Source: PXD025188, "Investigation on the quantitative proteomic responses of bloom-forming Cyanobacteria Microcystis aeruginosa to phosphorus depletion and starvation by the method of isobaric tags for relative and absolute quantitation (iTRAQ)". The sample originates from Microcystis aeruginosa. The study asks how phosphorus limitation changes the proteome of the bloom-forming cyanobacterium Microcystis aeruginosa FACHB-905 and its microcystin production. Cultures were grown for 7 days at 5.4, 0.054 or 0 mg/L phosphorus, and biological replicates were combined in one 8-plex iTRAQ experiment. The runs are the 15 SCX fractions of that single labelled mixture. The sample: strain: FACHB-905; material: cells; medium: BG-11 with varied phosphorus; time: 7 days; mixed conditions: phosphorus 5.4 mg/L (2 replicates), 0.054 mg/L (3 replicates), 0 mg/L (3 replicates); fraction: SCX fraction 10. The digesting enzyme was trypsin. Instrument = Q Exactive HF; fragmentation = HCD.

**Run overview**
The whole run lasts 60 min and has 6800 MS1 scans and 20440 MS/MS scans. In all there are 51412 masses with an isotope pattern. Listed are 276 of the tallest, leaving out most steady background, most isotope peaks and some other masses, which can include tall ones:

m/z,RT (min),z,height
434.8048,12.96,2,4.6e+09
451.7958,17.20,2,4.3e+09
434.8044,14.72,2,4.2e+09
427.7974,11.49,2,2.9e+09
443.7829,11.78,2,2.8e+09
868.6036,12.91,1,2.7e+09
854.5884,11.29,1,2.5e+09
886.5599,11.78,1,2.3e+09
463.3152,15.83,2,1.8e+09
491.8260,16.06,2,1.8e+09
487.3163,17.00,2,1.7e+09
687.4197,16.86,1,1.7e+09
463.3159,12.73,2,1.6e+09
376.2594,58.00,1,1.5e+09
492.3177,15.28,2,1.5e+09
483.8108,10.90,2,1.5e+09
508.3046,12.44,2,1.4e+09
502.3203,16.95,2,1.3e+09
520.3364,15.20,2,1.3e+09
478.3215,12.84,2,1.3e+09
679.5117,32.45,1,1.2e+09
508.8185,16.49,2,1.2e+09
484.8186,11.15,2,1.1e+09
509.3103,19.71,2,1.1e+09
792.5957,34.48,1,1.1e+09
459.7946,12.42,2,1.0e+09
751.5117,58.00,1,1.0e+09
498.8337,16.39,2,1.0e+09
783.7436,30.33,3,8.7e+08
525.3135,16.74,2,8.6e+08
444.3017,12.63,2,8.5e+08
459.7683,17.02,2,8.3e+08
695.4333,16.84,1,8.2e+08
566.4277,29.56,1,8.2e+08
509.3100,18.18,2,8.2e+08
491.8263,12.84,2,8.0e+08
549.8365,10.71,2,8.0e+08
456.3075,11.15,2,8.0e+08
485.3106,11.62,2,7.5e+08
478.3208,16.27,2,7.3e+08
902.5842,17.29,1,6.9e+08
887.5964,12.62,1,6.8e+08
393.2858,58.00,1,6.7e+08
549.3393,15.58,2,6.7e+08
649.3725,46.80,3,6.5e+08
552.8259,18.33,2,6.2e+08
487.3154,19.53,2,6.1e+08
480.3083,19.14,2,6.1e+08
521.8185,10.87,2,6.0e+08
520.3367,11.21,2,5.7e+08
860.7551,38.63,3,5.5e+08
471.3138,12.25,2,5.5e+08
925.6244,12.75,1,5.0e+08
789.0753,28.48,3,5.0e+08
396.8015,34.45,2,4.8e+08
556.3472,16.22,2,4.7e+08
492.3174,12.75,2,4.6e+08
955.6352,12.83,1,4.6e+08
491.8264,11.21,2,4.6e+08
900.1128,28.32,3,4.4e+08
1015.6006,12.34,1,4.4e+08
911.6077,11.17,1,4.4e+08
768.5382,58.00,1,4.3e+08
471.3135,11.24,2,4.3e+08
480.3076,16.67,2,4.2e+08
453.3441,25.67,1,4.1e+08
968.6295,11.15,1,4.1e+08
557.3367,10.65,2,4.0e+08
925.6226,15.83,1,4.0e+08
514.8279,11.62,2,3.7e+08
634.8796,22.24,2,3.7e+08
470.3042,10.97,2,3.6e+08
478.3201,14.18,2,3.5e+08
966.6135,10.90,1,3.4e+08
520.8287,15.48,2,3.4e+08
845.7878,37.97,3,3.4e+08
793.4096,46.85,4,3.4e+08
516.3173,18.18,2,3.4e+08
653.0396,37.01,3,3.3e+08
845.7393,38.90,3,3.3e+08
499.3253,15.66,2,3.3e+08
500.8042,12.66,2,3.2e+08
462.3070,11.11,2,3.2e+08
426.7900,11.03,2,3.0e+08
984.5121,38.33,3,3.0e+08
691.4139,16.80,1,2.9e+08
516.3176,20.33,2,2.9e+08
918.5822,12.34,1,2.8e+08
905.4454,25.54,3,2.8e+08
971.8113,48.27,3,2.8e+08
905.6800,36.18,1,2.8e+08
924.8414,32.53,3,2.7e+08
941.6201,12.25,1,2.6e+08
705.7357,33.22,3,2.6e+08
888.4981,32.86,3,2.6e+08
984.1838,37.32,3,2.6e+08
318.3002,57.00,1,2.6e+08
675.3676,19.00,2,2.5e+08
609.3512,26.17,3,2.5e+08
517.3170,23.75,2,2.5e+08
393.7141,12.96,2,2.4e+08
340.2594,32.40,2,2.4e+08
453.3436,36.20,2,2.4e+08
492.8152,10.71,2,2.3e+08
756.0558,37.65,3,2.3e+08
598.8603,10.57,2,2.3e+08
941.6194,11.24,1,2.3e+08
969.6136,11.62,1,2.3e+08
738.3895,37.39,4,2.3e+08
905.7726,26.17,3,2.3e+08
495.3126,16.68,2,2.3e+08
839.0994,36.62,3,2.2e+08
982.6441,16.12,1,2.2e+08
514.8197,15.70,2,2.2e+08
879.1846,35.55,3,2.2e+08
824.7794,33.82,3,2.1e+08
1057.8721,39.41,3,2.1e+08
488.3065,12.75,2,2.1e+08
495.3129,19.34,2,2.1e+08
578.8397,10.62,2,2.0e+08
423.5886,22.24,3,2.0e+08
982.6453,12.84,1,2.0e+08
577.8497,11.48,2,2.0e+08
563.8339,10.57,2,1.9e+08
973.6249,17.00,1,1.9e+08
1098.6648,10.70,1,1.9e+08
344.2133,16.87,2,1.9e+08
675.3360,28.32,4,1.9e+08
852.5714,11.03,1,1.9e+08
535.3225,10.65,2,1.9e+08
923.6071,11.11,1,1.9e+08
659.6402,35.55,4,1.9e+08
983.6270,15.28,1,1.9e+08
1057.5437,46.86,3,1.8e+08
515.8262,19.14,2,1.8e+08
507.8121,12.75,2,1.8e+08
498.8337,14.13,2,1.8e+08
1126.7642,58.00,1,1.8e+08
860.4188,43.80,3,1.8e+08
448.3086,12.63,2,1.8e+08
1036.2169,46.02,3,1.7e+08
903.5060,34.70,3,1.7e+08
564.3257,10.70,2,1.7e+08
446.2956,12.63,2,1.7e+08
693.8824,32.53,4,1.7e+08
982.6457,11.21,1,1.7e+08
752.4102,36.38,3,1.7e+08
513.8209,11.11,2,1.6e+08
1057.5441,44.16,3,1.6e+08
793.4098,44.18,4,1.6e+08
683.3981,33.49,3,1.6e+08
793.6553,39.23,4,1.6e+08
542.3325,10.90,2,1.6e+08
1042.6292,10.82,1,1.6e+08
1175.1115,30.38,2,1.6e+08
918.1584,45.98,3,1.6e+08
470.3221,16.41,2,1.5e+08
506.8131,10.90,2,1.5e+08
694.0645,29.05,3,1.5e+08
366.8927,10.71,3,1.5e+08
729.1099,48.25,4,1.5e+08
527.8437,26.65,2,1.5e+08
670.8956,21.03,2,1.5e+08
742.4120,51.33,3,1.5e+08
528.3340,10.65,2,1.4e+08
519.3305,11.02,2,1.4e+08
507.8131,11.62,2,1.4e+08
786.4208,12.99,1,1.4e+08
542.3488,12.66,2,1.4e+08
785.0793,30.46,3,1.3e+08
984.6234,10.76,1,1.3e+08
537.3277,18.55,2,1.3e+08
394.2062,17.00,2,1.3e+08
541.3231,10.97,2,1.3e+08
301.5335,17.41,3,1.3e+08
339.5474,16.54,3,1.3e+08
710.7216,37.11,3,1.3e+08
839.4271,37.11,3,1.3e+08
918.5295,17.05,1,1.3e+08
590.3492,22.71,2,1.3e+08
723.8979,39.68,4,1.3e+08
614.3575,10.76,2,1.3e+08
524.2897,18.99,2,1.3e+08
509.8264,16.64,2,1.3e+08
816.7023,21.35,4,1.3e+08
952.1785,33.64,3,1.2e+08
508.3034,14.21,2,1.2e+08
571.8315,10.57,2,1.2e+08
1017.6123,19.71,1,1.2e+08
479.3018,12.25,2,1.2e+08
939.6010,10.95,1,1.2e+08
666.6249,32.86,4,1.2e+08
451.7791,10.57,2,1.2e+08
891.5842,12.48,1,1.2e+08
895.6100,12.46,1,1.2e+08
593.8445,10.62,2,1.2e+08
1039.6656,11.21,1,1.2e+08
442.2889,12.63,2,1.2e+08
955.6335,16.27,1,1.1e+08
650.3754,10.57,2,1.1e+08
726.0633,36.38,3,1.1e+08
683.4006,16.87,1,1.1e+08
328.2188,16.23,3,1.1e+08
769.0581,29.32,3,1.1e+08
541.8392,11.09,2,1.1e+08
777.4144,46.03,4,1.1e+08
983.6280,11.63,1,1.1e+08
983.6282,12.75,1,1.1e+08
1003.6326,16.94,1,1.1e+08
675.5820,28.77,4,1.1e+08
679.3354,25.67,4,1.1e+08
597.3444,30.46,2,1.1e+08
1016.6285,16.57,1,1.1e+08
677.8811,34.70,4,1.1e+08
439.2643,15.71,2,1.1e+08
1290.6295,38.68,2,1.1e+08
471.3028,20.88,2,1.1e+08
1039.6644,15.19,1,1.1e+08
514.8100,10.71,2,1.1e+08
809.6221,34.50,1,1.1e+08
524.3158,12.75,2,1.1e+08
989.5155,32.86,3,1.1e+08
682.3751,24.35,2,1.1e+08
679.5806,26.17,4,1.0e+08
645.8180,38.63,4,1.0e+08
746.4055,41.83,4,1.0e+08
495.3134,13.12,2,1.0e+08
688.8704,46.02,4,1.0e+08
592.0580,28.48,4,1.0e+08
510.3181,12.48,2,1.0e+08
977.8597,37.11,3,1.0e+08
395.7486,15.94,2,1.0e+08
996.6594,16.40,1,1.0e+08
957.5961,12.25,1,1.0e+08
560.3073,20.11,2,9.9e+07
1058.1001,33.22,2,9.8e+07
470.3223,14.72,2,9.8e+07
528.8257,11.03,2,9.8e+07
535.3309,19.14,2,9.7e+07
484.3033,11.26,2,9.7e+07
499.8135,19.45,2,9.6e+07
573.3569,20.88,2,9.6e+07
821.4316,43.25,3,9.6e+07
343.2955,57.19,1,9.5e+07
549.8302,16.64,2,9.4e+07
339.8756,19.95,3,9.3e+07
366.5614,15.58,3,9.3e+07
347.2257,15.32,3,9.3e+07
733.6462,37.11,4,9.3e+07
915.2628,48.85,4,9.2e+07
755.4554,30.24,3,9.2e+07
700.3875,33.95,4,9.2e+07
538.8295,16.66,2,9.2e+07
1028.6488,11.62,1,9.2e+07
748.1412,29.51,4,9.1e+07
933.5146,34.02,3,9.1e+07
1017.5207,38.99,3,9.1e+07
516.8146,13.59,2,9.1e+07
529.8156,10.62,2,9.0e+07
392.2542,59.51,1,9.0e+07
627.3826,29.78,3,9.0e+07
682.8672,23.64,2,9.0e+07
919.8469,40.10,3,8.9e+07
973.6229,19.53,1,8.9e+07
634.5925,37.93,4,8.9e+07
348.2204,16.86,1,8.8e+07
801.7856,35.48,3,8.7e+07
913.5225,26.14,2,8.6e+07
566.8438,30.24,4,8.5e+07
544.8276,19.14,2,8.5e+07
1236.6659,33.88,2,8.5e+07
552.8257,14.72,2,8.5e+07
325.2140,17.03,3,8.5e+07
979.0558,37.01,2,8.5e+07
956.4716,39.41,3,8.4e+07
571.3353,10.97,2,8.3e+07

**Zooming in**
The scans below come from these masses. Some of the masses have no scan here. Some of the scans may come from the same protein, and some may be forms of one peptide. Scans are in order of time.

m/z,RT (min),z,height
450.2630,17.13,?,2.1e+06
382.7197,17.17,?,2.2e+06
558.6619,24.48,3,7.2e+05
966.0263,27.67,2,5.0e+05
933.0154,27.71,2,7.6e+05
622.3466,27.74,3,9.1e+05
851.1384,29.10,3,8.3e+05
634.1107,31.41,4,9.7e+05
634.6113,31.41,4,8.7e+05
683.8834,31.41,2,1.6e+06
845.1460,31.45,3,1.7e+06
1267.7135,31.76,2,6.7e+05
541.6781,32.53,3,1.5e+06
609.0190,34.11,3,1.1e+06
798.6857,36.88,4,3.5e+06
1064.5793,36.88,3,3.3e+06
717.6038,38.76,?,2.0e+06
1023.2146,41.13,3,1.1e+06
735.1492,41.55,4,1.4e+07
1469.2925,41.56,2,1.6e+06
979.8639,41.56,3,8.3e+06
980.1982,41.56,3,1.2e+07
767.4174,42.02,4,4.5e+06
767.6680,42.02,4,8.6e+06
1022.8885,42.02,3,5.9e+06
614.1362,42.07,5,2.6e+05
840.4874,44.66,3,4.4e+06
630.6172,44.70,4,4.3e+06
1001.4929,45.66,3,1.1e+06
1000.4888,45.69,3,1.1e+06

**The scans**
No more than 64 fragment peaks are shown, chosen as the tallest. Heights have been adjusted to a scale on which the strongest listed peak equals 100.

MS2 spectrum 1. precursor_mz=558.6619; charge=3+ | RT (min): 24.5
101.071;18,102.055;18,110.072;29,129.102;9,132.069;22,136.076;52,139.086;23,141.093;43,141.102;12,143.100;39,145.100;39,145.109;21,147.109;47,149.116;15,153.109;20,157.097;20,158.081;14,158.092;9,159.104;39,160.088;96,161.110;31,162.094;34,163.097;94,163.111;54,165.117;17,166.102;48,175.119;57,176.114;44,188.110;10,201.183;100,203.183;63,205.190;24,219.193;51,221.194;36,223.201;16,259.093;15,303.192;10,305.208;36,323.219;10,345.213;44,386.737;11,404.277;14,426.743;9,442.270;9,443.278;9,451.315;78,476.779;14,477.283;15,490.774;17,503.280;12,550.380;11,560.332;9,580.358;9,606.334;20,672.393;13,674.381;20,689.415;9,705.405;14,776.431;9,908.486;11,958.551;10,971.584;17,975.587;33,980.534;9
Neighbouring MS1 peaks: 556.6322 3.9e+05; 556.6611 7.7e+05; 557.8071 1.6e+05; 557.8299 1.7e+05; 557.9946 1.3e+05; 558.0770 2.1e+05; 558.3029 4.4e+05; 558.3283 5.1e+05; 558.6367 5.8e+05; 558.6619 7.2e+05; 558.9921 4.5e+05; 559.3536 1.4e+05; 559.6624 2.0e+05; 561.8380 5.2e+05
Fragment ions: 451.315 y1 +K(itraq8), 550.380 y2 +V, 606.334 b3 +(itraq8)-TAE, 705.405 b4 +V, 776.431 b5 +A, 102.055 Imm-E, 136.076 Imm-Y, 305.208 cleaved tag
Peptide matches:
1. (itraq8)-TAEVAANYVK(itraq8)	strong
Protein: Single-stranded DNA-binding protein (ssb, B0JQ04)

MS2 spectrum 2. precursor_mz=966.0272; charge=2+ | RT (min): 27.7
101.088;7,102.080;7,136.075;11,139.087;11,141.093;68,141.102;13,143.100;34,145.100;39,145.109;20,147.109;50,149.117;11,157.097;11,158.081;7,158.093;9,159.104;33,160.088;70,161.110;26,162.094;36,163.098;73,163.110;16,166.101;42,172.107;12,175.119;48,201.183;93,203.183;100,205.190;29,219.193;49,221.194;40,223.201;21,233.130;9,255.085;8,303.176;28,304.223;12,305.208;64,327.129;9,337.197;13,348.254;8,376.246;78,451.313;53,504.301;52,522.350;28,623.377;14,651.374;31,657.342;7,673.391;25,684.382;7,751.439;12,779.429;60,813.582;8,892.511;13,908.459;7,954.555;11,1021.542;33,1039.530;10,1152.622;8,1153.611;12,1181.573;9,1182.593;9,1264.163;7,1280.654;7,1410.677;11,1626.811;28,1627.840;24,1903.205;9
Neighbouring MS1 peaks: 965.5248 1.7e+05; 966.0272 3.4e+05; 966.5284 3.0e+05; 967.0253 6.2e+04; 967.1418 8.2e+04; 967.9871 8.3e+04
Fragment ions: 451.313 y1 +K(itraq8), 522.350 y2 +A, 1039.530 y6, 1152.622 y7 +I, 376.246 b1 +(itraq8)-A, 504.301 b2 +Q, 651.374 b3 +F, 779.429 b4 +Q, 892.511 b5 +I, 1021.542 b6 +E, 1181.573 b7 +C(cam), 1280.654 b8 +V, 348.254 a1, 623.377 a3, 305.208 cleaved tag
Peptide matches:
1. (itraq8)-AQFQIEC(cam)VEAK(itraq8)	very strong
Protein: DNA-directed RNA polymerase subunit alpha (rpoA, B0JY38)

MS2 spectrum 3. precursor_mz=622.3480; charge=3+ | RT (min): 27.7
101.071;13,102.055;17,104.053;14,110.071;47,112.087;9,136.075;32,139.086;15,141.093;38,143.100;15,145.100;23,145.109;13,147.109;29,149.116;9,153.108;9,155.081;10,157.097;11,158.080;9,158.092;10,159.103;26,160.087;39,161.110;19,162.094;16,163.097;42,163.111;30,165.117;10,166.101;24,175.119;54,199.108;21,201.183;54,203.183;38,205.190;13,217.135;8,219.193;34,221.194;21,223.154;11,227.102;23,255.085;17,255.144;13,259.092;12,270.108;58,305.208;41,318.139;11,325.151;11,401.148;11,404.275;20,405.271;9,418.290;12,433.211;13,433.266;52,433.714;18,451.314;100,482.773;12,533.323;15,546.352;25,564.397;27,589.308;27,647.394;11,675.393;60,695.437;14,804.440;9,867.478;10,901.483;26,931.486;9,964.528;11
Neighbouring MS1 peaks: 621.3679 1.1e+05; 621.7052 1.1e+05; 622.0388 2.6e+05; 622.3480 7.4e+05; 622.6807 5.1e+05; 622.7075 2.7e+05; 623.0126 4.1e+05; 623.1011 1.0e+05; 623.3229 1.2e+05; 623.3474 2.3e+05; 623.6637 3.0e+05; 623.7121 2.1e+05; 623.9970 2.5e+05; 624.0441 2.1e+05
Fragment ions: 451.314 y1 +K(itraq8), 564.397 y2 +L, 695.437 y3 +M, 867.478 y5 +GD, 964.528 y6 +P, 482.773 y6^2, 433.266 b1 +(itraq8)-Q, 546.352 b2 +L, 675.393 b3 +E, 901.483 b5 +PE, 405.271 a1, 647.394 a3, 270.108 int(PGD), 401.148 int(PGDM), 101.071 Imm-Q, 102.055 Imm-E, 104.053 Imm-M, 305.208 cleaved tag
Peptide matches:
1. (itraq8)-QLEPEPGDMLK(itraq8)	very strong
Protein: 30S ribosomal protein S1 (rps1, B0JTB0)

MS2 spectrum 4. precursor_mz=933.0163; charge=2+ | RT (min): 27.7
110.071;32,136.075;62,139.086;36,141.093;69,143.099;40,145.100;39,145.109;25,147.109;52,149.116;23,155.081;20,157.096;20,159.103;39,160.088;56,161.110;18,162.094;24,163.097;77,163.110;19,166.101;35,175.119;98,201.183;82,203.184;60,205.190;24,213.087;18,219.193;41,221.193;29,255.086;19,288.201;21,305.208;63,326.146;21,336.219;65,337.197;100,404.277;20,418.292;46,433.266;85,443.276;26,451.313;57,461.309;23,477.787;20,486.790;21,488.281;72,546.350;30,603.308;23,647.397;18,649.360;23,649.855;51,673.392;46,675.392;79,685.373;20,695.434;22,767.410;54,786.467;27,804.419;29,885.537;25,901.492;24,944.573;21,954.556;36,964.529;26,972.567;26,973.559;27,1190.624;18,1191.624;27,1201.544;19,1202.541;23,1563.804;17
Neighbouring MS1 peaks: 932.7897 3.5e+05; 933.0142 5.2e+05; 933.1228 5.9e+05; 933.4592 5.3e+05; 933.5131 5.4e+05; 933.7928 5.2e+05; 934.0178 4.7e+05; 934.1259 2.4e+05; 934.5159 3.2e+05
The same neutral mass as scan 3, in a different charge state and at about the same time. The peaks in common include scan 3's b1, b2, b3, y1, y3 and y6.
Fragment ions: 451.313 y1 +K(itraq8), 695.434 y3 +ML, 964.529 y6 +PGD, 1190.624 y8 +PE, 433.266 b1 +(itraq8)-Q, 546.350 b2 +L, 675.392 b3 +E, 647.397 a3, 305.208 cleaved tag
Peptide matches:
1. (itraq8)-QLEPEPGDMLK(itraq8)	strong
Protein: 30S ribosomal protein S1 (rps1, B0JTB0)

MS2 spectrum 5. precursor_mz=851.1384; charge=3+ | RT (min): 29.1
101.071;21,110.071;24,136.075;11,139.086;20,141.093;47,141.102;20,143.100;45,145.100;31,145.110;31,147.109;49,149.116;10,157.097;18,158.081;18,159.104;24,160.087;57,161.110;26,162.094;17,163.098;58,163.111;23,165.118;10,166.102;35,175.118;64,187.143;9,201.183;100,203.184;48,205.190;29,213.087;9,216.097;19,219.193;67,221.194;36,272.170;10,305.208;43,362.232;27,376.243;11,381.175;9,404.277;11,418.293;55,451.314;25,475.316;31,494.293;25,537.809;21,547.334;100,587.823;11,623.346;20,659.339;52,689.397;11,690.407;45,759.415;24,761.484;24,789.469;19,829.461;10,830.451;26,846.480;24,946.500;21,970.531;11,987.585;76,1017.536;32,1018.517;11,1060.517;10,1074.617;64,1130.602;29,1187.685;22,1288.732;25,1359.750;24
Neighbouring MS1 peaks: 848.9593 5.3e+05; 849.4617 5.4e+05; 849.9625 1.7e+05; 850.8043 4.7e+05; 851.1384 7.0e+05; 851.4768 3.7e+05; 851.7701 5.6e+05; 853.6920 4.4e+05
Fragment ions: 175.118 y1 +R, 272.170 y2 +P, 761.484 y4 +GK(itraq8), 987.585 y6 +PE, 494.293 y6^2, 1074.617 y7 +S, 537.809 y7^2, 1187.685 y8 +I, 1288.732 y9 +T, 418.293 b1 +(itraq8)-L, 547.334 b2 +E, 759.415 b4 +PN(deam), 830.451 b5 +A, 1060.517 b7-H2O, 305.208 cleaved tag
Peptide matches:
1. (itraq8)-LEPN(deam)AM(ox)TLATISPEGK(itraq8)PR at M+1	strong
Protein: Pyridoxine/pyridoxamine 5'-phosphate oxidase (pdxH, B0JI39)

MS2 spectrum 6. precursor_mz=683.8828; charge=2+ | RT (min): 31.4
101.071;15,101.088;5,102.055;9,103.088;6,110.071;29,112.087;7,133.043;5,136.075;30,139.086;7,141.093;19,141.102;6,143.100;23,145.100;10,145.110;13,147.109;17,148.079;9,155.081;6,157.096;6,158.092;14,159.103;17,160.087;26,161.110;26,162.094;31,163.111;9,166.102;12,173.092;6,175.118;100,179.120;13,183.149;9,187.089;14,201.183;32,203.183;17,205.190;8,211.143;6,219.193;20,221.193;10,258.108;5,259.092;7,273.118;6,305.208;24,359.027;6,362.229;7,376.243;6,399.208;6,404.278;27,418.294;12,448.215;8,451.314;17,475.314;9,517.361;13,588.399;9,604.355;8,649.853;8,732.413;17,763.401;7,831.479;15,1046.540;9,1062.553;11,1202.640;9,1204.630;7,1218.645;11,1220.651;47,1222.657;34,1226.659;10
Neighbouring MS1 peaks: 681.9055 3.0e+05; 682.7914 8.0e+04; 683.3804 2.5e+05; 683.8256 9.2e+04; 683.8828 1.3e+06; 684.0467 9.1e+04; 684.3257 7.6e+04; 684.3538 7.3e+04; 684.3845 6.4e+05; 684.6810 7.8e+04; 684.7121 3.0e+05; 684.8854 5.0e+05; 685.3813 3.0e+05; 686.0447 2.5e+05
Fragment ions: 175.118 y1 +R, 763.401 y6, 362.229 b1 +(itraq8)-G, 475.314 b2 +I, 604.355 b3 +E, 732.413 b4 +Q, 831.479 b5 +V, 158.092 y1-NH3, 273.118 y2-NH3, 101.071 Imm-Q, 102.055 Imm-E, 112.087 Imm-R-NH3, 305.208 cleaved tag
Peptide matches:
1. (itraq8)-GIEQVVFDR	very strong
Protein: Large ribosomal subunit protein uL18 (rplR, B0JHY8)

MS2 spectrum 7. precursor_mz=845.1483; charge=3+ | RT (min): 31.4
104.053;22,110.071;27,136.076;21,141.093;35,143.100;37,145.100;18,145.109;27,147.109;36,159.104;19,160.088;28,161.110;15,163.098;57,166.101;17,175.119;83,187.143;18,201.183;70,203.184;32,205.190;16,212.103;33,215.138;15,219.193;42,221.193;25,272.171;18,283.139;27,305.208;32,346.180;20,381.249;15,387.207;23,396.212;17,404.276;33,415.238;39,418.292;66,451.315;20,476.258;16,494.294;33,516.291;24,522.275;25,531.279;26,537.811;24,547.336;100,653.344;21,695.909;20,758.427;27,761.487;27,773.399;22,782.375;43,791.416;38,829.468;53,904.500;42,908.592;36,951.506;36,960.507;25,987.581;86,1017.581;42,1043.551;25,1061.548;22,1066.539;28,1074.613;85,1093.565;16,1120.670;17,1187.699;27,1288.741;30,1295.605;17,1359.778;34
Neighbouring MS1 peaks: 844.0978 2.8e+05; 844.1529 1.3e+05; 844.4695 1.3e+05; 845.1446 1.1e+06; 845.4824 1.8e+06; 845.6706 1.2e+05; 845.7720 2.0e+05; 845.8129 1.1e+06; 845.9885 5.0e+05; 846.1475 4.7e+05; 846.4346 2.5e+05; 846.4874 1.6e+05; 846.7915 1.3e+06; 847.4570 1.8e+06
Fragment ions: 175.119 y1 +R, 272.171 y2 +P, 761.487 y4 +GK(itraq8), 381.249 y4^2, 987.581 y6 +PE, 494.294 y6^2, 1074.613 y7 +S, 537.811 y7^2, 1187.699 y8 +I, 1288.741 y9 +T, 1359.778 y10 +A, 418.292 b1 +(itraq8)-L, 547.336 b2 +E, 758.427 b4 +PN, 829.468 b5 +A, 960.507 b6 +M, 1061.548 b7 +T, 1043.551 b7-H2O, 283.139 int(PNA), 346.180 int(MTL), 104.053 Imm-M, 305.208 cleaved tag
Peptide matches:
1. (itraq8)-LEPNAMTLATISPEGK(itraq8)PR	very strong
Protein: Pyridoxine/pyridoxamine 5'-phosphate oxidase (pdxH, B0JI39)

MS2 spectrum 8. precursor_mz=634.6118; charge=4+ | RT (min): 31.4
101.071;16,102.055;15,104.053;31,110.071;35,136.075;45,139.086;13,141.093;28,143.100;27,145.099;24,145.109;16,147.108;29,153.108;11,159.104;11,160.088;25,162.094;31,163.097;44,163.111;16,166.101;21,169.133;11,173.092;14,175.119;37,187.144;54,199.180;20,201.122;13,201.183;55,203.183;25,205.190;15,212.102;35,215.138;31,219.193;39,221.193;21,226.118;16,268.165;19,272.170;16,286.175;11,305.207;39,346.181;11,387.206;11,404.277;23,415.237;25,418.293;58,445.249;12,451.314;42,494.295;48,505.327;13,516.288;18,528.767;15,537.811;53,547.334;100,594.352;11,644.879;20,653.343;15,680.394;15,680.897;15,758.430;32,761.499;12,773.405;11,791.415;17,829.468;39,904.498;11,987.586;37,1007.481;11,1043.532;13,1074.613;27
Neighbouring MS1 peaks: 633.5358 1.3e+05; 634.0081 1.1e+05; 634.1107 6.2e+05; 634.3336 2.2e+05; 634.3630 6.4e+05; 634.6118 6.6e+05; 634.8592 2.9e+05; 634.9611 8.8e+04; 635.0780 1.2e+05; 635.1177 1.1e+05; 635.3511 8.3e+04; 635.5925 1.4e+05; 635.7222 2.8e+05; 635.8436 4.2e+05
Fragment ions: 175.119 y1 +R, 272.170 y2 +P, 761.499 y4 +GK(itraq8), 987.586 y6 +PE, 494.295 y6^2, 1074.613 y7 +S, 537.811 y7^2, 594.352 y8^2 +I, 644.879 y9^2 +T, 680.394 y10^2 +A, 418.293 b1 +(itraq8)-L, 547.334 b2 +E, 758.430 b4 +PN, 829.468 b5 +A, 1043.532 b7-H2O, 268.165 int(TLA-H2O), 286.175 int(TLA), 346.181 int(MTL), 102.055 Imm-E, 104.053 Imm-M, 680.897 y10^2 isotope
Peptide matches:
1. (itraq8)-LEPNAMTLATISPEGK(itraq8)PR at M+2	very strong
Protein: Pyridoxine/pyridoxamine 5'-phosphate oxidase (pdxH, B0JI39)

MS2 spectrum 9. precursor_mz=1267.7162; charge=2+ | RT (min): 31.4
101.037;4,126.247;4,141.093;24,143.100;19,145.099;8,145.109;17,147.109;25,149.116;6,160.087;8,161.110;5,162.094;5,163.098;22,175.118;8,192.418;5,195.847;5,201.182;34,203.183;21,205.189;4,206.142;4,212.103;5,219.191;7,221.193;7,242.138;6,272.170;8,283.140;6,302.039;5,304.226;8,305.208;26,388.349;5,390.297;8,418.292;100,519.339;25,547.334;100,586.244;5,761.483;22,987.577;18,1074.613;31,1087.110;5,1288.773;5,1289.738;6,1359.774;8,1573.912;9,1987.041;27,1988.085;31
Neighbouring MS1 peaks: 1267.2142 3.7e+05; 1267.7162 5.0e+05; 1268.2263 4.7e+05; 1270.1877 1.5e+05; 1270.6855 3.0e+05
Fragment ions: 175.118 y1 +R, 272.170 y2 +P, 761.483 y4 +GK(itraq8), 987.577 y6 +PE, 1074.613 y7 +S, 1359.774 y10 +ATI, 1573.912 y12 +TL, 418.292 b1 +(itraq8)-L, 547.334 b2 +E, 390.297 a1, 519.339 a2, 212.103 int(PN), 305.208 cleaved tag
Peptide matches:
1. (itraq8)-LEPNAMTLATISPEGK(itraq8)PR at M+1	strong
Protein: Pyridoxine/pyridoxamine 5'-phosphate oxidase (pdxH, B0JI39)

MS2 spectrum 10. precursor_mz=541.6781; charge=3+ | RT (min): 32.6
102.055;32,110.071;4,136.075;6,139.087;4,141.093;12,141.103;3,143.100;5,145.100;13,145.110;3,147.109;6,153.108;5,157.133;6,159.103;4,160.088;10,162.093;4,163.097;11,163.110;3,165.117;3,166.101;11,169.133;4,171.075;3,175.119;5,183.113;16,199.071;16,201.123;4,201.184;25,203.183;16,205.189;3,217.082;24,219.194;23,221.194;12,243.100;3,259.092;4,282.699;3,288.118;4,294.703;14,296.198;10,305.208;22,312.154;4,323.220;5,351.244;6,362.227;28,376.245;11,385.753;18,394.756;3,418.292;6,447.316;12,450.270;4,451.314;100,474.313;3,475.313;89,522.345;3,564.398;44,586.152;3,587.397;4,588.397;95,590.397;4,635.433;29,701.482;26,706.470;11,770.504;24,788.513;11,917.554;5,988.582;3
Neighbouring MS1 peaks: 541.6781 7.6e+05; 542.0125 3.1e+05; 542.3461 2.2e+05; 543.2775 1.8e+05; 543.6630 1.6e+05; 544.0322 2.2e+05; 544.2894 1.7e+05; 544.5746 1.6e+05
Fragment ions: 451.314 y1 +K(itraq8), 564.398 y2 +L, 282.699 y2^2, 635.433 y3 +A, 706.470 y4 +A, 362.227 b1 +(itraq8)-G, 475.313 b2 +I, 588.397 b3 +L, 701.482 b4 +L, 788.513 b5 +S, 917.554 b6 +E, 988.582 b7 +A, 770.504 b5-H2O, 447.316 a2, 183.113 int(LS-H2O), 199.071 int(SE-H2O), 201.123 int(LS), 217.082 int(SE), 288.118 int(SEA), 102.055 Imm-E, 305.208 cleaved tag
Peptide matches:
1. (itraq8)-GILLSEAALK(itraq8)	very strong
Protein: HesB/YadR/YfhF family protein (MAE_52040, B0JXY8)

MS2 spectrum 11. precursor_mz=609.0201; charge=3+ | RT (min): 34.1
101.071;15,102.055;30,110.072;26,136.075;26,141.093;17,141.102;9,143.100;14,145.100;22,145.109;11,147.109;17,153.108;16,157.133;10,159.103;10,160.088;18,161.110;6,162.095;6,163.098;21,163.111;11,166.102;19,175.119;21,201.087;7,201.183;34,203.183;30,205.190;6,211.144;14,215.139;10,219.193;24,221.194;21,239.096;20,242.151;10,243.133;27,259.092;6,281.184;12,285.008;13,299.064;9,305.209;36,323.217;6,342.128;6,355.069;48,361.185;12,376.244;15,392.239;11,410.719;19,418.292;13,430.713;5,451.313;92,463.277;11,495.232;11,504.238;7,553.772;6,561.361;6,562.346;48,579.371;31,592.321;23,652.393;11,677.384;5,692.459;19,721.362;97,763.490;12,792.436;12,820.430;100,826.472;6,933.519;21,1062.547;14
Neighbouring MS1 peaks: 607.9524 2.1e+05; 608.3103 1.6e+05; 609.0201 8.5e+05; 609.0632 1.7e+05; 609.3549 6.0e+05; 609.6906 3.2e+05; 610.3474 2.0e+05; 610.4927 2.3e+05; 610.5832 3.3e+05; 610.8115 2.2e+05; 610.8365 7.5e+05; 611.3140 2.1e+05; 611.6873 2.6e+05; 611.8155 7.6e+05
Fragment ions: 451.313 y1 +K(itraq8), 579.371 y2 +Q, 692.459 y3 +L, 763.490 y4 +A, 392.239 b1 +(itraq8)-S, 463.277 b2 +A, 592.321 b3 +E, 721.362 b4 +E, 820.430 b5 +V, 933.519 b6 +I, 1062.547 b7 +E, 561.361 y2-H2O, 562.346 y2-NH3, 792.436 a5, 101.071 Imm-Q, 102.055 Imm-E, 305.209 cleaved tag
Peptide matches:
1. (itraq8)-SAEEVIEALQK(itraq8)	very strong
Protein: DNA-directed RNA polymerase subunit alpha (rpoA, B0JY38)

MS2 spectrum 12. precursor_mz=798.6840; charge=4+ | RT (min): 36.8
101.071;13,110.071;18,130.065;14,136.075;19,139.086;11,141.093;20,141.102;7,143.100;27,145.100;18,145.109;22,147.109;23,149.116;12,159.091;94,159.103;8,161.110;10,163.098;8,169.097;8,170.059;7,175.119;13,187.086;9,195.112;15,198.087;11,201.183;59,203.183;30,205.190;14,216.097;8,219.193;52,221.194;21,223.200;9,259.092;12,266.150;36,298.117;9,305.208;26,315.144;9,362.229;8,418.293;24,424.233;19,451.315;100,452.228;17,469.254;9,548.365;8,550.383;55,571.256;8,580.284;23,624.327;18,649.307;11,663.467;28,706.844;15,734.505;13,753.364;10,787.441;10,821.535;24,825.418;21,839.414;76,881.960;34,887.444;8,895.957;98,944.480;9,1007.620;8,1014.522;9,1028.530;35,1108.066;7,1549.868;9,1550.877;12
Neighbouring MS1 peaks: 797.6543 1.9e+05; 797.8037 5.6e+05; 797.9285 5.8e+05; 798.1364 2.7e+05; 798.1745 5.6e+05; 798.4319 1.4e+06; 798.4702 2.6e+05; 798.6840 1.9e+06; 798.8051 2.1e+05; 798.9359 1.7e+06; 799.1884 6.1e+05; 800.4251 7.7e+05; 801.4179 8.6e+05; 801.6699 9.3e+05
Fragment ions: 451.315 y1 +K(itraq8), 550.383 y2 +V, 663.467 y3 +L, 734.505 y4 +A, 821.535 y5 +S, 362.229 b1 +(itraq8)-G, 624.327 b3 +FD, 753.364 b4 +E, 706.844 b9^2, 839.414 b12^2 +PPA, 895.957 b13^2 +I, 944.480 b14^2 +P, 1028.530 b16^2 +PA, 887.444 b13-NH3^2, 141.102 int(PA-CO), 169.097 int(PA), 195.112 int(PP), 198.087 int(QS-H2O), 216.097 int(QS), 266.150 int(PPA), 315.144 int(WQ), 452.228 int(PPAW), 580.284 int(PPAWQ), 101.071 Imm-Q, 159.091 Imm-W, 305.208 cleaved tag
Peptide matches:
1. (itraq8)-GFDEFQNNRPPAIPPAWQSALVK(itraq8) at M+1	strong
2. (itraq8)-GFDEFQNNRPPAIPPAWQ(deam)SALVK(itraq8)	very weak
Protein: Uncharacterized protein (MAE_17370, B0JW79)

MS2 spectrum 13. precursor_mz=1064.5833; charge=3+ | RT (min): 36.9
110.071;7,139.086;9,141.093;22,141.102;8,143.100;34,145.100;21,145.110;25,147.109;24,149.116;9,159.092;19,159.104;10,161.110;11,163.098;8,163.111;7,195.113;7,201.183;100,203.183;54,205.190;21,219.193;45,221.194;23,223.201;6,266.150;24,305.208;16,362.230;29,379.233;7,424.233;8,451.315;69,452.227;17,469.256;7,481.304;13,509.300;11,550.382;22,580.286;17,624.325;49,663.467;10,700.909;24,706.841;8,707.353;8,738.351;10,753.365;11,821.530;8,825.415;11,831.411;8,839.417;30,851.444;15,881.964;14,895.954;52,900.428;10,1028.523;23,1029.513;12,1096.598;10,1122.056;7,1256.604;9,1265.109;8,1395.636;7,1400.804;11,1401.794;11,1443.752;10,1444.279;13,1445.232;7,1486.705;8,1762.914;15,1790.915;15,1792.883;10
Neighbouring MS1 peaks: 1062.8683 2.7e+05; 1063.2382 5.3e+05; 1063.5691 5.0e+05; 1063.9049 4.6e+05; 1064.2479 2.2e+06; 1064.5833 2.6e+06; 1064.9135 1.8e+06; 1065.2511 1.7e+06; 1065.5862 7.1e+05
Fragment ions: 451.315 y1 +K(itraq8), 550.382 y2 +V, 663.467 y3 +L, 821.530 y5 +SA, 1400.804 y10, 700.909 y10^2, 362.230 b1 +(itraq8)-G, 509.300 b2 +F, 624.325 b3 +D, 753.365 b4 +E, 900.428 b5 +F, 706.841 b9^2, 839.417 b12^2 +PPA, 1790.915 b13 +I, 895.954 b13^2, 1028.523 b16^2 +PPA, 1395.636 b9-NH3, 481.304 a2, 1762.914 a13, 266.150 int(PPA), 379.233 int(PPAI), 452.227 int(PPAW), 580.286 int(PPAWQ), 159.092 Imm-W, 305.208 cleaved tag
Peptide matches:
1. (itraq8)-GFDEFQNNRPPAIPPAWQSALVK(itraq8) at M+1	very strong
Protein: Uncharacterized protein (MAE_17370, B0JW79)

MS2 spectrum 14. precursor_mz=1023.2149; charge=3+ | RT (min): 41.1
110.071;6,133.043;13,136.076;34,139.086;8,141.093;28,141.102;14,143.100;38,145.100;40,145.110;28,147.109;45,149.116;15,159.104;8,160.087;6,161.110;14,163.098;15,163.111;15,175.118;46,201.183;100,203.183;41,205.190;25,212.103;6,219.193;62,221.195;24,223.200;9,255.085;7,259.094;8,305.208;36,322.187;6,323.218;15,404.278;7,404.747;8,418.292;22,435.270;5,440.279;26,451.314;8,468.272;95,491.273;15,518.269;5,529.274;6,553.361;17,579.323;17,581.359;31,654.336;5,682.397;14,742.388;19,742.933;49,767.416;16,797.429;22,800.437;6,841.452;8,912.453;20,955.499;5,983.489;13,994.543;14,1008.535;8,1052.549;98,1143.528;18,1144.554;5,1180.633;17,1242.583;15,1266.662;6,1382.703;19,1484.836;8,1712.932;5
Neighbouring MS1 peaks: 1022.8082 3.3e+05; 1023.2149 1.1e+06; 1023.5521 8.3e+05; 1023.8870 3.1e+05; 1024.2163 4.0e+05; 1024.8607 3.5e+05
Fragment ions: 175.118 y1 +R, 322.187 y2 +F, 435.270 y3 +I, 579.323 y5 +GS, 742.388 y6 +Y, 841.452 y7 +V, 955.499 y8 +N, 1052.549 y9 +P, 1484.836 y10 +K(itraq8), 742.933 y10^2, 800.437 y11^2 +D, 1712.932 y12 +L, 468.272 b1 +(itraq8)-Y, 581.359 b2 +L, 682.397 b3 +T, 797.429 b4 +N(deam), 912.453 b5 +D, 983.489 b6 +A, 1143.528 b7 +C(cam), 1242.583 b8 +V, 1008.535 b12^2, 518.269 y9-NH3^2, 440.279 a1, 553.361 a2, 212.103 int(PN), 133.043 Imm-C(cam), 136.076 Imm-Y
Peptide matches:
1. (itraq8)-YLTN(deam)DAC(cam)VLLDK(itraq8)PNVYGSIFR	very strong
Protein: Molybdopterin biosynthesis protein (moeB, B0JLR4)

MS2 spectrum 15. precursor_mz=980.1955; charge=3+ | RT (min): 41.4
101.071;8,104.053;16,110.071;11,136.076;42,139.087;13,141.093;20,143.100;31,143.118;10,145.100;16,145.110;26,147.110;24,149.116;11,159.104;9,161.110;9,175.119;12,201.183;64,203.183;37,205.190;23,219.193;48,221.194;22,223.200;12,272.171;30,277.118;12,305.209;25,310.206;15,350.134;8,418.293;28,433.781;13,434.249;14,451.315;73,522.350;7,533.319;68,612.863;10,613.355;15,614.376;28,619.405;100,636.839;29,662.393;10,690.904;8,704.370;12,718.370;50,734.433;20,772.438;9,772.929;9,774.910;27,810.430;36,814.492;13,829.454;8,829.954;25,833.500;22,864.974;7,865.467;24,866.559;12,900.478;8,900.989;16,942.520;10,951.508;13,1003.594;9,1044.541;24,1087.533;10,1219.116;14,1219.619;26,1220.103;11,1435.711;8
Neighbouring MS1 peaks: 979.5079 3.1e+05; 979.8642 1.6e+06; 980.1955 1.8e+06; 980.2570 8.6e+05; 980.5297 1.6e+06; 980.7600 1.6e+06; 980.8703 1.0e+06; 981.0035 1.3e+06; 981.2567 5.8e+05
Fragment ions: 451.315 y1 +K(itraq8), 614.376 y2 +Y, 814.492 y4 +SL, 418.293 b1 +(itraq8)-I, 533.319 b2 +D, 636.839 b8^2, 1435.711 b9 +Y, 718.370 b9^2, 774.910 b10^2 +I, 810.430 b11^2 +A, 101.071 Imm-Q, 136.076 Imm-Y, 305.209 cleaved tag
Peptide matches:
1. (itraq8)-IDPDRIEEYIAVGGYQSLYK(itraq8) at M+1	moderate
2. (itraq8)-IDPDRIEEYIAVGGYQ(deam)SLYK(itraq8)	very weak
Protein: Bidirectional hydrogenase diaphorase subunit (hoxF, B0JFG9)

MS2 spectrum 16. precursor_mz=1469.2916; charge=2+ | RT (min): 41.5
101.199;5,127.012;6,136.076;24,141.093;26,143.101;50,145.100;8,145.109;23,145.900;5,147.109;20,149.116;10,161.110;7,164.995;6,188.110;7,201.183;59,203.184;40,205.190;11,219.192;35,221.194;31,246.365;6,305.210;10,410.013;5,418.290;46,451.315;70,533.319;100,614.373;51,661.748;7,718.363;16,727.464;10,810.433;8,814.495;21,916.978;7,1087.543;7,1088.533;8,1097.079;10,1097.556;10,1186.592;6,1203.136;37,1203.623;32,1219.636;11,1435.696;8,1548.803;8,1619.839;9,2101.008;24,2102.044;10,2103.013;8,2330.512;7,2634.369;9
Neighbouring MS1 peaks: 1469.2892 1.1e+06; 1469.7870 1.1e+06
Fragment ions: 451.315 y1 +K(itraq8), 614.373 y2 +Y, 727.464 y3 +L, 814.495 y4 +S, 1219.636 y8, 1097.079 y16^2, 1203.136 y18^2 +PD, 418.290 b1 +(itraq8)-I, 533.319 b2 +D, 1435.696 b9, 1548.803 b10 +I, 1619.839 b11 +A, 810.433 b11^2, 916.978 b14^2 +VGG, 1097.556 b17-NH3^2, 136.076 Imm-Y, 305.210 cleaved tag
Peptide matches:
1. (itraq8)-IDPDRIEEYIAVGGYQSLYK(itraq8)	very strong
Protein: Bidirectional hydrogenase diaphorase subunit (hoxF, B0JFG9)

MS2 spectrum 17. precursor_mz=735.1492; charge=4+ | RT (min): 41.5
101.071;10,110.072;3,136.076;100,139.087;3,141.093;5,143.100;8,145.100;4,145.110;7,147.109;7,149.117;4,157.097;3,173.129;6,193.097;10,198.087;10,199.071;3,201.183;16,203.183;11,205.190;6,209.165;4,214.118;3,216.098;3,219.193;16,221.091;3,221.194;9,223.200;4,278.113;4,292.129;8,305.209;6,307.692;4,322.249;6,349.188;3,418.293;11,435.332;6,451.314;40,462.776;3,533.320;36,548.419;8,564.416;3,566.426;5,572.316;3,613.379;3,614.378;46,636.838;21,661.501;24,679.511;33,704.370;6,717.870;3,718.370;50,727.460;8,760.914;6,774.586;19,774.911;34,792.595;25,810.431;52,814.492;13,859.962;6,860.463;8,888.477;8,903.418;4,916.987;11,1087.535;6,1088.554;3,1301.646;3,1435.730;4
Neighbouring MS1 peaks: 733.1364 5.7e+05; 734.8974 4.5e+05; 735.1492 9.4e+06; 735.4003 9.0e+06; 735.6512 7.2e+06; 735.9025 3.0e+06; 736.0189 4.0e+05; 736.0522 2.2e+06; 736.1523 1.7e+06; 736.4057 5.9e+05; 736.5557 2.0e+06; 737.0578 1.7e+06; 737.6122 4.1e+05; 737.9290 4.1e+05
The same neutral mass as scan 16, in a different charge state and at about the same time. The peaks in common include that scan's b1, b2, b11^2, b14^2, y1, y2, y3 and y4.
Fragment ions: 451.314 y1 +K(itraq8), 614.378 y2 +Y, 307.692 y2^2, 727.460 y3 +L, 814.492 y4 +S, 418.293 b1 +(itraq8)-I, 533.320 b2 +D, 572.316 b7^2, 636.838 b8^2 +E, 1435.730 b9 +Y, 718.370 b9^2, 774.911 b10^2 +I, 810.431 b11^2 +A, 859.962 b12^2 +V, 888.477 b13^2 +G, 916.987 b14^2 +G, 462.776 y5-H2O^2, 157.097 int(VG), 193.097 int(GY-CO), 198.087 int(QS-H2O), 214.118 int(VGG), 216.098 int(QS), 221.091 int(GY), 278.113 int(GGY), 292.129 int(YQ), 101.071 Imm-Q, 136.076 Imm-Y, 305.209 cleaved tag, 860.463 b12^2 isotope
Peptide matches:
1. (itraq8)-IDPDRIEEYIAVGGYQSLYK(itraq8)	very strong
Protein: Bidirectional hydrogenase diaphorase subunit (hoxF, B0JFG9)

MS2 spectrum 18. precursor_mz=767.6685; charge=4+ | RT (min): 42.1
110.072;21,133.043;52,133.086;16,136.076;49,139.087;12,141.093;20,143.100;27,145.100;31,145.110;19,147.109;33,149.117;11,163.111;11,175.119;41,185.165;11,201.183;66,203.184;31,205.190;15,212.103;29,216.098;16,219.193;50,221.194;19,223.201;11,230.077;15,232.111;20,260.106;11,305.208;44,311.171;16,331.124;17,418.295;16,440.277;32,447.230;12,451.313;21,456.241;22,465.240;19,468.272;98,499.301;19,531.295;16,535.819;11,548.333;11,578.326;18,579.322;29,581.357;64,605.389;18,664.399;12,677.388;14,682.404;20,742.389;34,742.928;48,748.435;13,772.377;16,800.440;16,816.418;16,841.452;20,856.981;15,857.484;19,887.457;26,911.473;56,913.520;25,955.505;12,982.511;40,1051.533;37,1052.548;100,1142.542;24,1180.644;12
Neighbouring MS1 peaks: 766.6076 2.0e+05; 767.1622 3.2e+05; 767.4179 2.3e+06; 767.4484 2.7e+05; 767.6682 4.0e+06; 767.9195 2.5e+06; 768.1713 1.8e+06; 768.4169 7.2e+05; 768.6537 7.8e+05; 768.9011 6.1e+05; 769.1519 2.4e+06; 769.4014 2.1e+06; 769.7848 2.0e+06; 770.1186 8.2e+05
Fragment ions: 175.119 y1 +R, 579.322 y5, 742.389 y6 +Y, 841.452 y7 +V, 955.505 y8 +N, 1052.548 y9 +P, 742.928 y10^2 +K(itraq8), 800.440 y11^2 +D, 856.981 y12^2 +L, 913.520 y13^2 +L, 468.272 b1 +(itraq8)-Y, 581.357 b2 +L, 682.404 b3 +T, 911.473 b5 +ND, 982.511 b6 +A, 1142.542 b7 +C(cam), 664.399 b3-H2O, 440.277 a1, 212.103 int(PN), 216.098 int(TN), 230.077 int(ND), 232.111 int(C(cam)V-CO), 260.106 int(C(cam)V), 311.171 int(PNV), 331.124 int(TND), 548.333 int(DK(itraq8)), 133.043 Imm-C(cam), 136.076 Imm-Y, 857.484 y12^2 isotope
Peptide matches:
1. (itraq8)-YLTNDAC(cam)VLLDK(itraq8)PNVYGSIFR at M+1	very strong
Protein: Molybdopterin biosynthesis protein (moeB, B0JLR4)

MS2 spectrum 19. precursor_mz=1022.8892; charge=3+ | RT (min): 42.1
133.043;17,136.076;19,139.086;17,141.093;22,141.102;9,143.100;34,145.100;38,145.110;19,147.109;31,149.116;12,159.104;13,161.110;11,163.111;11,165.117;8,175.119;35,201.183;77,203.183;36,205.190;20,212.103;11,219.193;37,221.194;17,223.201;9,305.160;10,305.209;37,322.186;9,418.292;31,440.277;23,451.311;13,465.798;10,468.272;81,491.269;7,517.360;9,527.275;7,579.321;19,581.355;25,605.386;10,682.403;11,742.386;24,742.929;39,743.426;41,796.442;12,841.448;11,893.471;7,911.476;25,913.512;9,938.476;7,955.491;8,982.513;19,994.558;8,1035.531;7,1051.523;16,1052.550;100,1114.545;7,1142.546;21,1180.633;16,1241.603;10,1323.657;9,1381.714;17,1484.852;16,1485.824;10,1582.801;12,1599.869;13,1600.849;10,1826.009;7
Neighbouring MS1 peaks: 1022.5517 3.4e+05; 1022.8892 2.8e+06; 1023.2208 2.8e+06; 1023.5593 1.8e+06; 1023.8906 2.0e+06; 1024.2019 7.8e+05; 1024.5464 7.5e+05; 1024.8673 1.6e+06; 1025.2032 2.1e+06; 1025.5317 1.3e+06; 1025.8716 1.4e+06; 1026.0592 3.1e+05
Against scan 14, the neutral mass is about 0.98 Da lighter. The peaks in common include that scan's y2, y5, y6, y7, y8, y9, y10 and y10^2. Shifted by that mass: scan 14's b4 to 796.442, b5 to 911.476, b6 to 982.513, b7 to 1142.546, b8 to 1241.603.
Fragment ions: 175.119 y1 +R, 322.186 y2 +F, 579.321 y5 +GSI, 742.386 y6 +Y, 841.448 y7 +V, 955.491 y8 +N, 1052.550 y9 +P, 1484.852 y10 +K(itraq8), 742.929 y10^2, 1599.869 y11 +D, 1826.009 y13 +LL, 913.512 y13^2, 468.272 b1 +(itraq8)-Y, 581.355 b2 +L, 682.403 b3 +T, 796.442 b4 +N, 911.476 b5 +D, 982.513 b6 +A, 1142.546 b7 +C(cam), 1241.603 b8 +V, 1582.801 b11 +LLD, 305.160 y2-NH3, 938.476 y8-NH3, 1035.531 y9-NH3, 893.471 b5-H2O, 440.277 a1, 1114.545 a7, 212.103 int(PN), 133.043 Imm-C(cam), 136.076 Imm-Y, 305.209 cleaved tag, 743.426 y10^2 isotope
Peptide matches:
1. (itraq8)-YLTNDAC(cam)VLLDK(itraq8)PNVYGSIFR	very strong
Protein: Molybdopterin biosynthesis protein (moeB, B0JLR4)

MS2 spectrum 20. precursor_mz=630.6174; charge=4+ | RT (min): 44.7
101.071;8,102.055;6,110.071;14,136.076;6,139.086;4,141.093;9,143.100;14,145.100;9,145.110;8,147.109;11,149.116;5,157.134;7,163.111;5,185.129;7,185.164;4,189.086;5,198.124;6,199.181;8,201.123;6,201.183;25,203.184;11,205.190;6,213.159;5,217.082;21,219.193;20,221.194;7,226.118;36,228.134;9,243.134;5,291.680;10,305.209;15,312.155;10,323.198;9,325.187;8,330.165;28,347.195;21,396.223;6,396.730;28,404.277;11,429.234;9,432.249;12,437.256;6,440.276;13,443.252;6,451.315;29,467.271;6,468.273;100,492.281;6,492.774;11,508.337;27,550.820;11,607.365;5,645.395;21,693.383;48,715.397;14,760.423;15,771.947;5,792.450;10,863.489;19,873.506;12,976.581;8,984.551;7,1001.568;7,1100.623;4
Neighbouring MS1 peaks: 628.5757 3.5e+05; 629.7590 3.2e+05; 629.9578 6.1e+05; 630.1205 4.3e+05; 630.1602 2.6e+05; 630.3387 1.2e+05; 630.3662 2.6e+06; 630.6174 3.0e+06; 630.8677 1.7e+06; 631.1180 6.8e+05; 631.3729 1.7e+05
Fragment ions: 451.315 y1 +K(itraq8), 508.337 y2 +G, 645.395 y3 +H, 323.198 y3^2, 760.423 y4 +D, 873.506 y5 +I, 437.256 y5^2, 1001.568 y6 +Q, 1100.623 y7 +V, 550.820 y7^2, 607.365 y8^2 +L, 715.397 y10^2 +SE, 771.947 y11^2 +I, 468.273 b1 +(itraq8)-Y, 693.383 b3 +PQ, 792.450 b4 +V, 863.489 b5 +A, 976.581 b6 +L, 984.551 y6-NH3, 492.281 y6-H2O^2, 492.774 y6-NH3^2, 440.276 a1, 157.134 int(AL-CO), 185.129 int(AL), 185.164 int(LV-CO), 189.086 int(SE-CO), 198.124 int(PQ-CO), 201.123 int(IS), 213.159 int(LV), 217.082 int(SE), 226.118 int(PQ), 228.134 int(QV), 243.134 int(EL), 312.155 int(ISE-H2O), 325.187 int(PQV), 330.165 int(ISE), 396.223 int(PQVA), 429.234 int(SELV), 101.071 Imm-Q, 102.055 Imm-E, 110.071 Imm-H, 136.076 Imm-Y, 305.209 cleaved tag
Peptide matches:
1. (itraq8)-YPQVALISELVQIDHGK(itraq8) at M+1	very strong
Protein: Uncharacterized protein (MAE_23890, B0JH59)

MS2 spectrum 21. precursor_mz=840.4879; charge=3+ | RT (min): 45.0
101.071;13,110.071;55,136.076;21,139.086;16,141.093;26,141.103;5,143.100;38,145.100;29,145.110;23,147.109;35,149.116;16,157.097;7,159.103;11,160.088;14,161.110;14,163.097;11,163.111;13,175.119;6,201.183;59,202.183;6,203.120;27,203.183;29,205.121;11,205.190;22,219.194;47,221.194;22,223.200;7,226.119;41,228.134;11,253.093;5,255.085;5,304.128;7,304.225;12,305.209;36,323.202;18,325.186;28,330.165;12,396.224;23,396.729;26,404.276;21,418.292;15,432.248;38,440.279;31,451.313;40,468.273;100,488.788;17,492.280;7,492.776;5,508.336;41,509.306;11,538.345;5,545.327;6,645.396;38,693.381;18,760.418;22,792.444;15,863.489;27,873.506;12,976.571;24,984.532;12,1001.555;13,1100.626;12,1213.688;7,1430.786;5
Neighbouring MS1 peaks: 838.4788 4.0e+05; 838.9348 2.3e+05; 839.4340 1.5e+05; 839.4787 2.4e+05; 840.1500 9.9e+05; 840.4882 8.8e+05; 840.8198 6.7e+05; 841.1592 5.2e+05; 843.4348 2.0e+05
Fragment ions: 451.313 y1 +K(itraq8), 508.336 y2 +G, 645.396 y3 +H, 323.202 y3^2, 760.418 y4 +D, 873.506 y5 +I, 1001.555 y6 +Q, 1100.626 y7 +V, 1213.688 y8 +L, 468.273 b1 +(itraq8)-Y, 693.381 b3 +PQ, 792.444 b4 +V, 863.489 b5 +A, 976.571 b6 +L, 984.532 y6-NH3, 492.280 y6-H2O^2, 492.776 y6-NH3^2, 440.279 a1, 325.186 int(PQV), 330.165 int(ISE), 396.224 int(PQVA), 509.306 int(PQVAL), 101.071 Imm-Q, 110.071 Imm-H, 136.076 Imm-Y, 305.209 cleaved tag
Peptide matches:
1. (itraq8)-YPQVALISELVQIDHGK(itraq8) at M+1	very strong
Protein: Uncharacterized protein (MAE_23890, B0JH59)

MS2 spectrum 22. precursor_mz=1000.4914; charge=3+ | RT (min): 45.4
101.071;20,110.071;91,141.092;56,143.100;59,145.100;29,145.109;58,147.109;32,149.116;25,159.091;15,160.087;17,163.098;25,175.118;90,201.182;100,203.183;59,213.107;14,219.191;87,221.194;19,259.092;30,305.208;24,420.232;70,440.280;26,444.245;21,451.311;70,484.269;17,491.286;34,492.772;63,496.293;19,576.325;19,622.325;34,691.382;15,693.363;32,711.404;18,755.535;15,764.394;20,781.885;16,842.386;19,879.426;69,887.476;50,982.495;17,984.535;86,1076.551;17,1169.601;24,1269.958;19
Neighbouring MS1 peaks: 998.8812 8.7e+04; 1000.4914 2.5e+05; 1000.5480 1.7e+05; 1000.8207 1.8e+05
Fragment ions: 175.118 y1 +R, 496.293 y4 +AHI, 887.476 y7 +PFF, 444.245 y7^2, 984.535 y8 +P, 492.772 y8^2, 1169.601 y10 +AN, 491.286 b1 +(itraq8)-W, 622.325 b2 +M, 693.363 b3 +A, 764.394 b4 +A, 879.426 b5 +D, 101.071 Imm-Q, 110.071 Imm-H, 159.091 Imm-W, 305.208 cleaved tag
Peptide matches:
1. (itraq8)-WMAADFSNQEQAFANPPFFAHIR	strong
Protein: Chromophore lyase CpcT/CpeT 1 (cpcT1, B0JQ95)

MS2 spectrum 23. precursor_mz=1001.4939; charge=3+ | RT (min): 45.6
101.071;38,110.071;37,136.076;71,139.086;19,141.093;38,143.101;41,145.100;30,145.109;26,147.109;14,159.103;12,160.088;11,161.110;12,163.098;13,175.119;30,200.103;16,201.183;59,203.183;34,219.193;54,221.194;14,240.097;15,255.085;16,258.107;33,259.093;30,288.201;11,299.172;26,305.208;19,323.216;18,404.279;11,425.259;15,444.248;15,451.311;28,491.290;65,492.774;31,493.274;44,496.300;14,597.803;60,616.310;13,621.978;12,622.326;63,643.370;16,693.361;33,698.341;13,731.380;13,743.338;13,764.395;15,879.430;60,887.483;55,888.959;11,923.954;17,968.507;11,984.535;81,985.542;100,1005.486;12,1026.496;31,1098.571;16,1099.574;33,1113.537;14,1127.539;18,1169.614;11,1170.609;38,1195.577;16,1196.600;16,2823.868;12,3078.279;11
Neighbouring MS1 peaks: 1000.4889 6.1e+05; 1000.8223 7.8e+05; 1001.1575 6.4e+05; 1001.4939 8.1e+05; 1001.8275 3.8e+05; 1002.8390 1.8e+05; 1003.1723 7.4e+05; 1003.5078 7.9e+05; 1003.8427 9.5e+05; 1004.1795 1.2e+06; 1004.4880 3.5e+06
Fragment ions: 175.119 y1 +R, 288.201 y2 +I, 425.259 y3 +H, 496.300 y4 +A, 643.370 y5 +F, 887.483 y7 +PF, 444.248 y7^2, 984.535 y8 +P, 492.774 y8^2, 1098.571 y9 +N, 1169.614 y10 +A, 491.290 b1 +(itraq8)-W, 622.326 b2 +M, 693.361 b3 +A, 764.395 b4 +A, 879.430 b5 +D, 1026.496 b6 +F, 1113.537 b7 +S, 258.107 int(AAD), 101.071 Imm-Q, 110.071 Imm-H, 493.274 y8^2 isotope, 985.542 y8 isotope, 1099.574 y9 isotope, 1170.609 y10 isotope
Peptide matches:
1. (itraq8)-WMAADFSNQEQAFANPPFFAHIR at M+3	strong
Protein: Chromophore lyase CpcT/CpeT 1 (cpcT1, B0JQ95)

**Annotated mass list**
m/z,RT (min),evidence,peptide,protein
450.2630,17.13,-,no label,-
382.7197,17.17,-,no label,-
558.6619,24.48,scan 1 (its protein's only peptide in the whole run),(itraq8)-TAEVAANYVK(itraq8),ssb (rests on one peptide)
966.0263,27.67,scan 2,(itraq8)-AQFQIEC(cam)VEAK(itraq8),rpoA
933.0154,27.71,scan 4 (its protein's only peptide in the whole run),(itraq8)-QLEPEPGDMLK(itraq8),rps1 (rests on one peptide)
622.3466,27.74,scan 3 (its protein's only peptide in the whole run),(itraq8)-QLEPEPGDMLK(itraq8),rps1 (rests on one peptide)
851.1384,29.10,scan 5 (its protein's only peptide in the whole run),(itraq8)-LEPN(deam)AM(ox)TLATISPEGK(itraq8)PR at M+1,pdxH (rests on one peptide)
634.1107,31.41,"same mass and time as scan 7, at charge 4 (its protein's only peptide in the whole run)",(itraq8)-LEPNAMTLATISPEGK(itraq8)PR,pdxH (rests on one peptide)
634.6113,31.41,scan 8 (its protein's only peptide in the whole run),(itraq8)-LEPNAMTLATISPEGK(itraq8)PR at M+2,pdxH (rests on one peptide)
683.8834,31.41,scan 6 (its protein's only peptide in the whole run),(itraq8)-GIEQVVFDR,rplR (rests on one peptide)
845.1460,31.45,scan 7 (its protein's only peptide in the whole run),(itraq8)-LEPNAMTLATISPEGK(itraq8)PR,pdxH (rests on one peptide)
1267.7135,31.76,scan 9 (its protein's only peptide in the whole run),(itraq8)-LEPNAMTLATISPEGK(itraq8)PR at M+1,pdxH (rests on one peptide)
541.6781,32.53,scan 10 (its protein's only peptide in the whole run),(itraq8)-GILLSEAALK(itraq8),HesB/YadR/YfhF family protein (B0JXY8) (rests on one peptide)
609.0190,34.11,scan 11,(itraq8)-SAEEVIEALQK(itraq8),rpoA
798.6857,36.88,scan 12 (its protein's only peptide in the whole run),(itraq8)-GFDEFQNNRPPAIPPAWQSALVK(itraq8) at M+1,Uncharacterized protein (B0JW79) (rests on one peptide)
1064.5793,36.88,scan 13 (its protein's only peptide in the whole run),(itraq8)-GFDEFQNNRPPAIPPAWQSALVK(itraq8) at M+1,Uncharacterized protein (B0JW79) (rests on one peptide)
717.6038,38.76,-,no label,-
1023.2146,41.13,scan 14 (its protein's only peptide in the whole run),(itraq8)-YLTN(deam)DAC(cam)VLLDK(itraq8)PNVYGSIFR,moeB (rests on one peptide)
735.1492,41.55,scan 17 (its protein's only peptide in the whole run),(itraq8)-IDPDRIEEYIAVGGYQSLYK(itraq8),hoxF (rests on one peptide)
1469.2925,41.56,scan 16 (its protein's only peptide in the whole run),(itraq8)-IDPDRIEEYIAVGGYQSLYK(itraq8),hoxF (rests on one peptide)
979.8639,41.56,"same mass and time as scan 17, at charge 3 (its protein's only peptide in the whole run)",(itraq8)-IDPDRIEEYIAVGGYQSLYK(itraq8),hoxF (rests on one peptide)
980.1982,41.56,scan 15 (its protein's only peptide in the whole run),(itraq8)-IDPDRIEEYIAVGGYQSLYK(itraq8) at M+1 (uncertain),hoxF (rests on one peptide)
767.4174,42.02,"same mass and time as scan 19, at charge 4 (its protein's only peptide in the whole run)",(itraq8)-YLTNDAC(cam)VLLDK(itraq8)PNVYGSIFR,moeB (rests on one peptide)
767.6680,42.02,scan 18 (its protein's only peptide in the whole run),(itraq8)-YLTNDAC(cam)VLLDK(itraq8)PNVYGSIFR at M+1,moeB (rests on one peptide)
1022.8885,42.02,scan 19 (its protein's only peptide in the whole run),(itraq8)-YLTNDAC(cam)VLLDK(itraq8)PNVYGSIFR,moeB (rests on one peptide)
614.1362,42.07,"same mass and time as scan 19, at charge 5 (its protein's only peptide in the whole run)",(itraq8)-YLTNDAC(cam)VLLDK(itraq8)PNVYGSIFR,moeB (rests on one peptide)
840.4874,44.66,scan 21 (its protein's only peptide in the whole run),(itraq8)-YPQVALISELVQIDHGK(itraq8) at M+1,Uncharacterized protein (B0JH59) (rests on one peptide)
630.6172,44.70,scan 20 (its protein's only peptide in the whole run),(itraq8)-YPQVALISELVQIDHGK(itraq8) at M+1,Uncharacterized protein (B0JH59) (rests on one peptide)
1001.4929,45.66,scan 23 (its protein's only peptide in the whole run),(itraq8)-WMAADFSNQEQAFANPPFFAHIR at M+3,cpcT1 (rests on one peptide)
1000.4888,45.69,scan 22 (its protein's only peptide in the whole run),(itraq8)-WMAADFSNQEQAFANPPFFAHIR,cpcT1 (rests on one peptide)

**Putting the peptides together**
- Scans 2 and 11: 2 peptides of DNA-directed RNA polymerase subunit alpha (rpoA, B0JY38). These scans cover residues 2-12 and 291-301 of its 313 residues.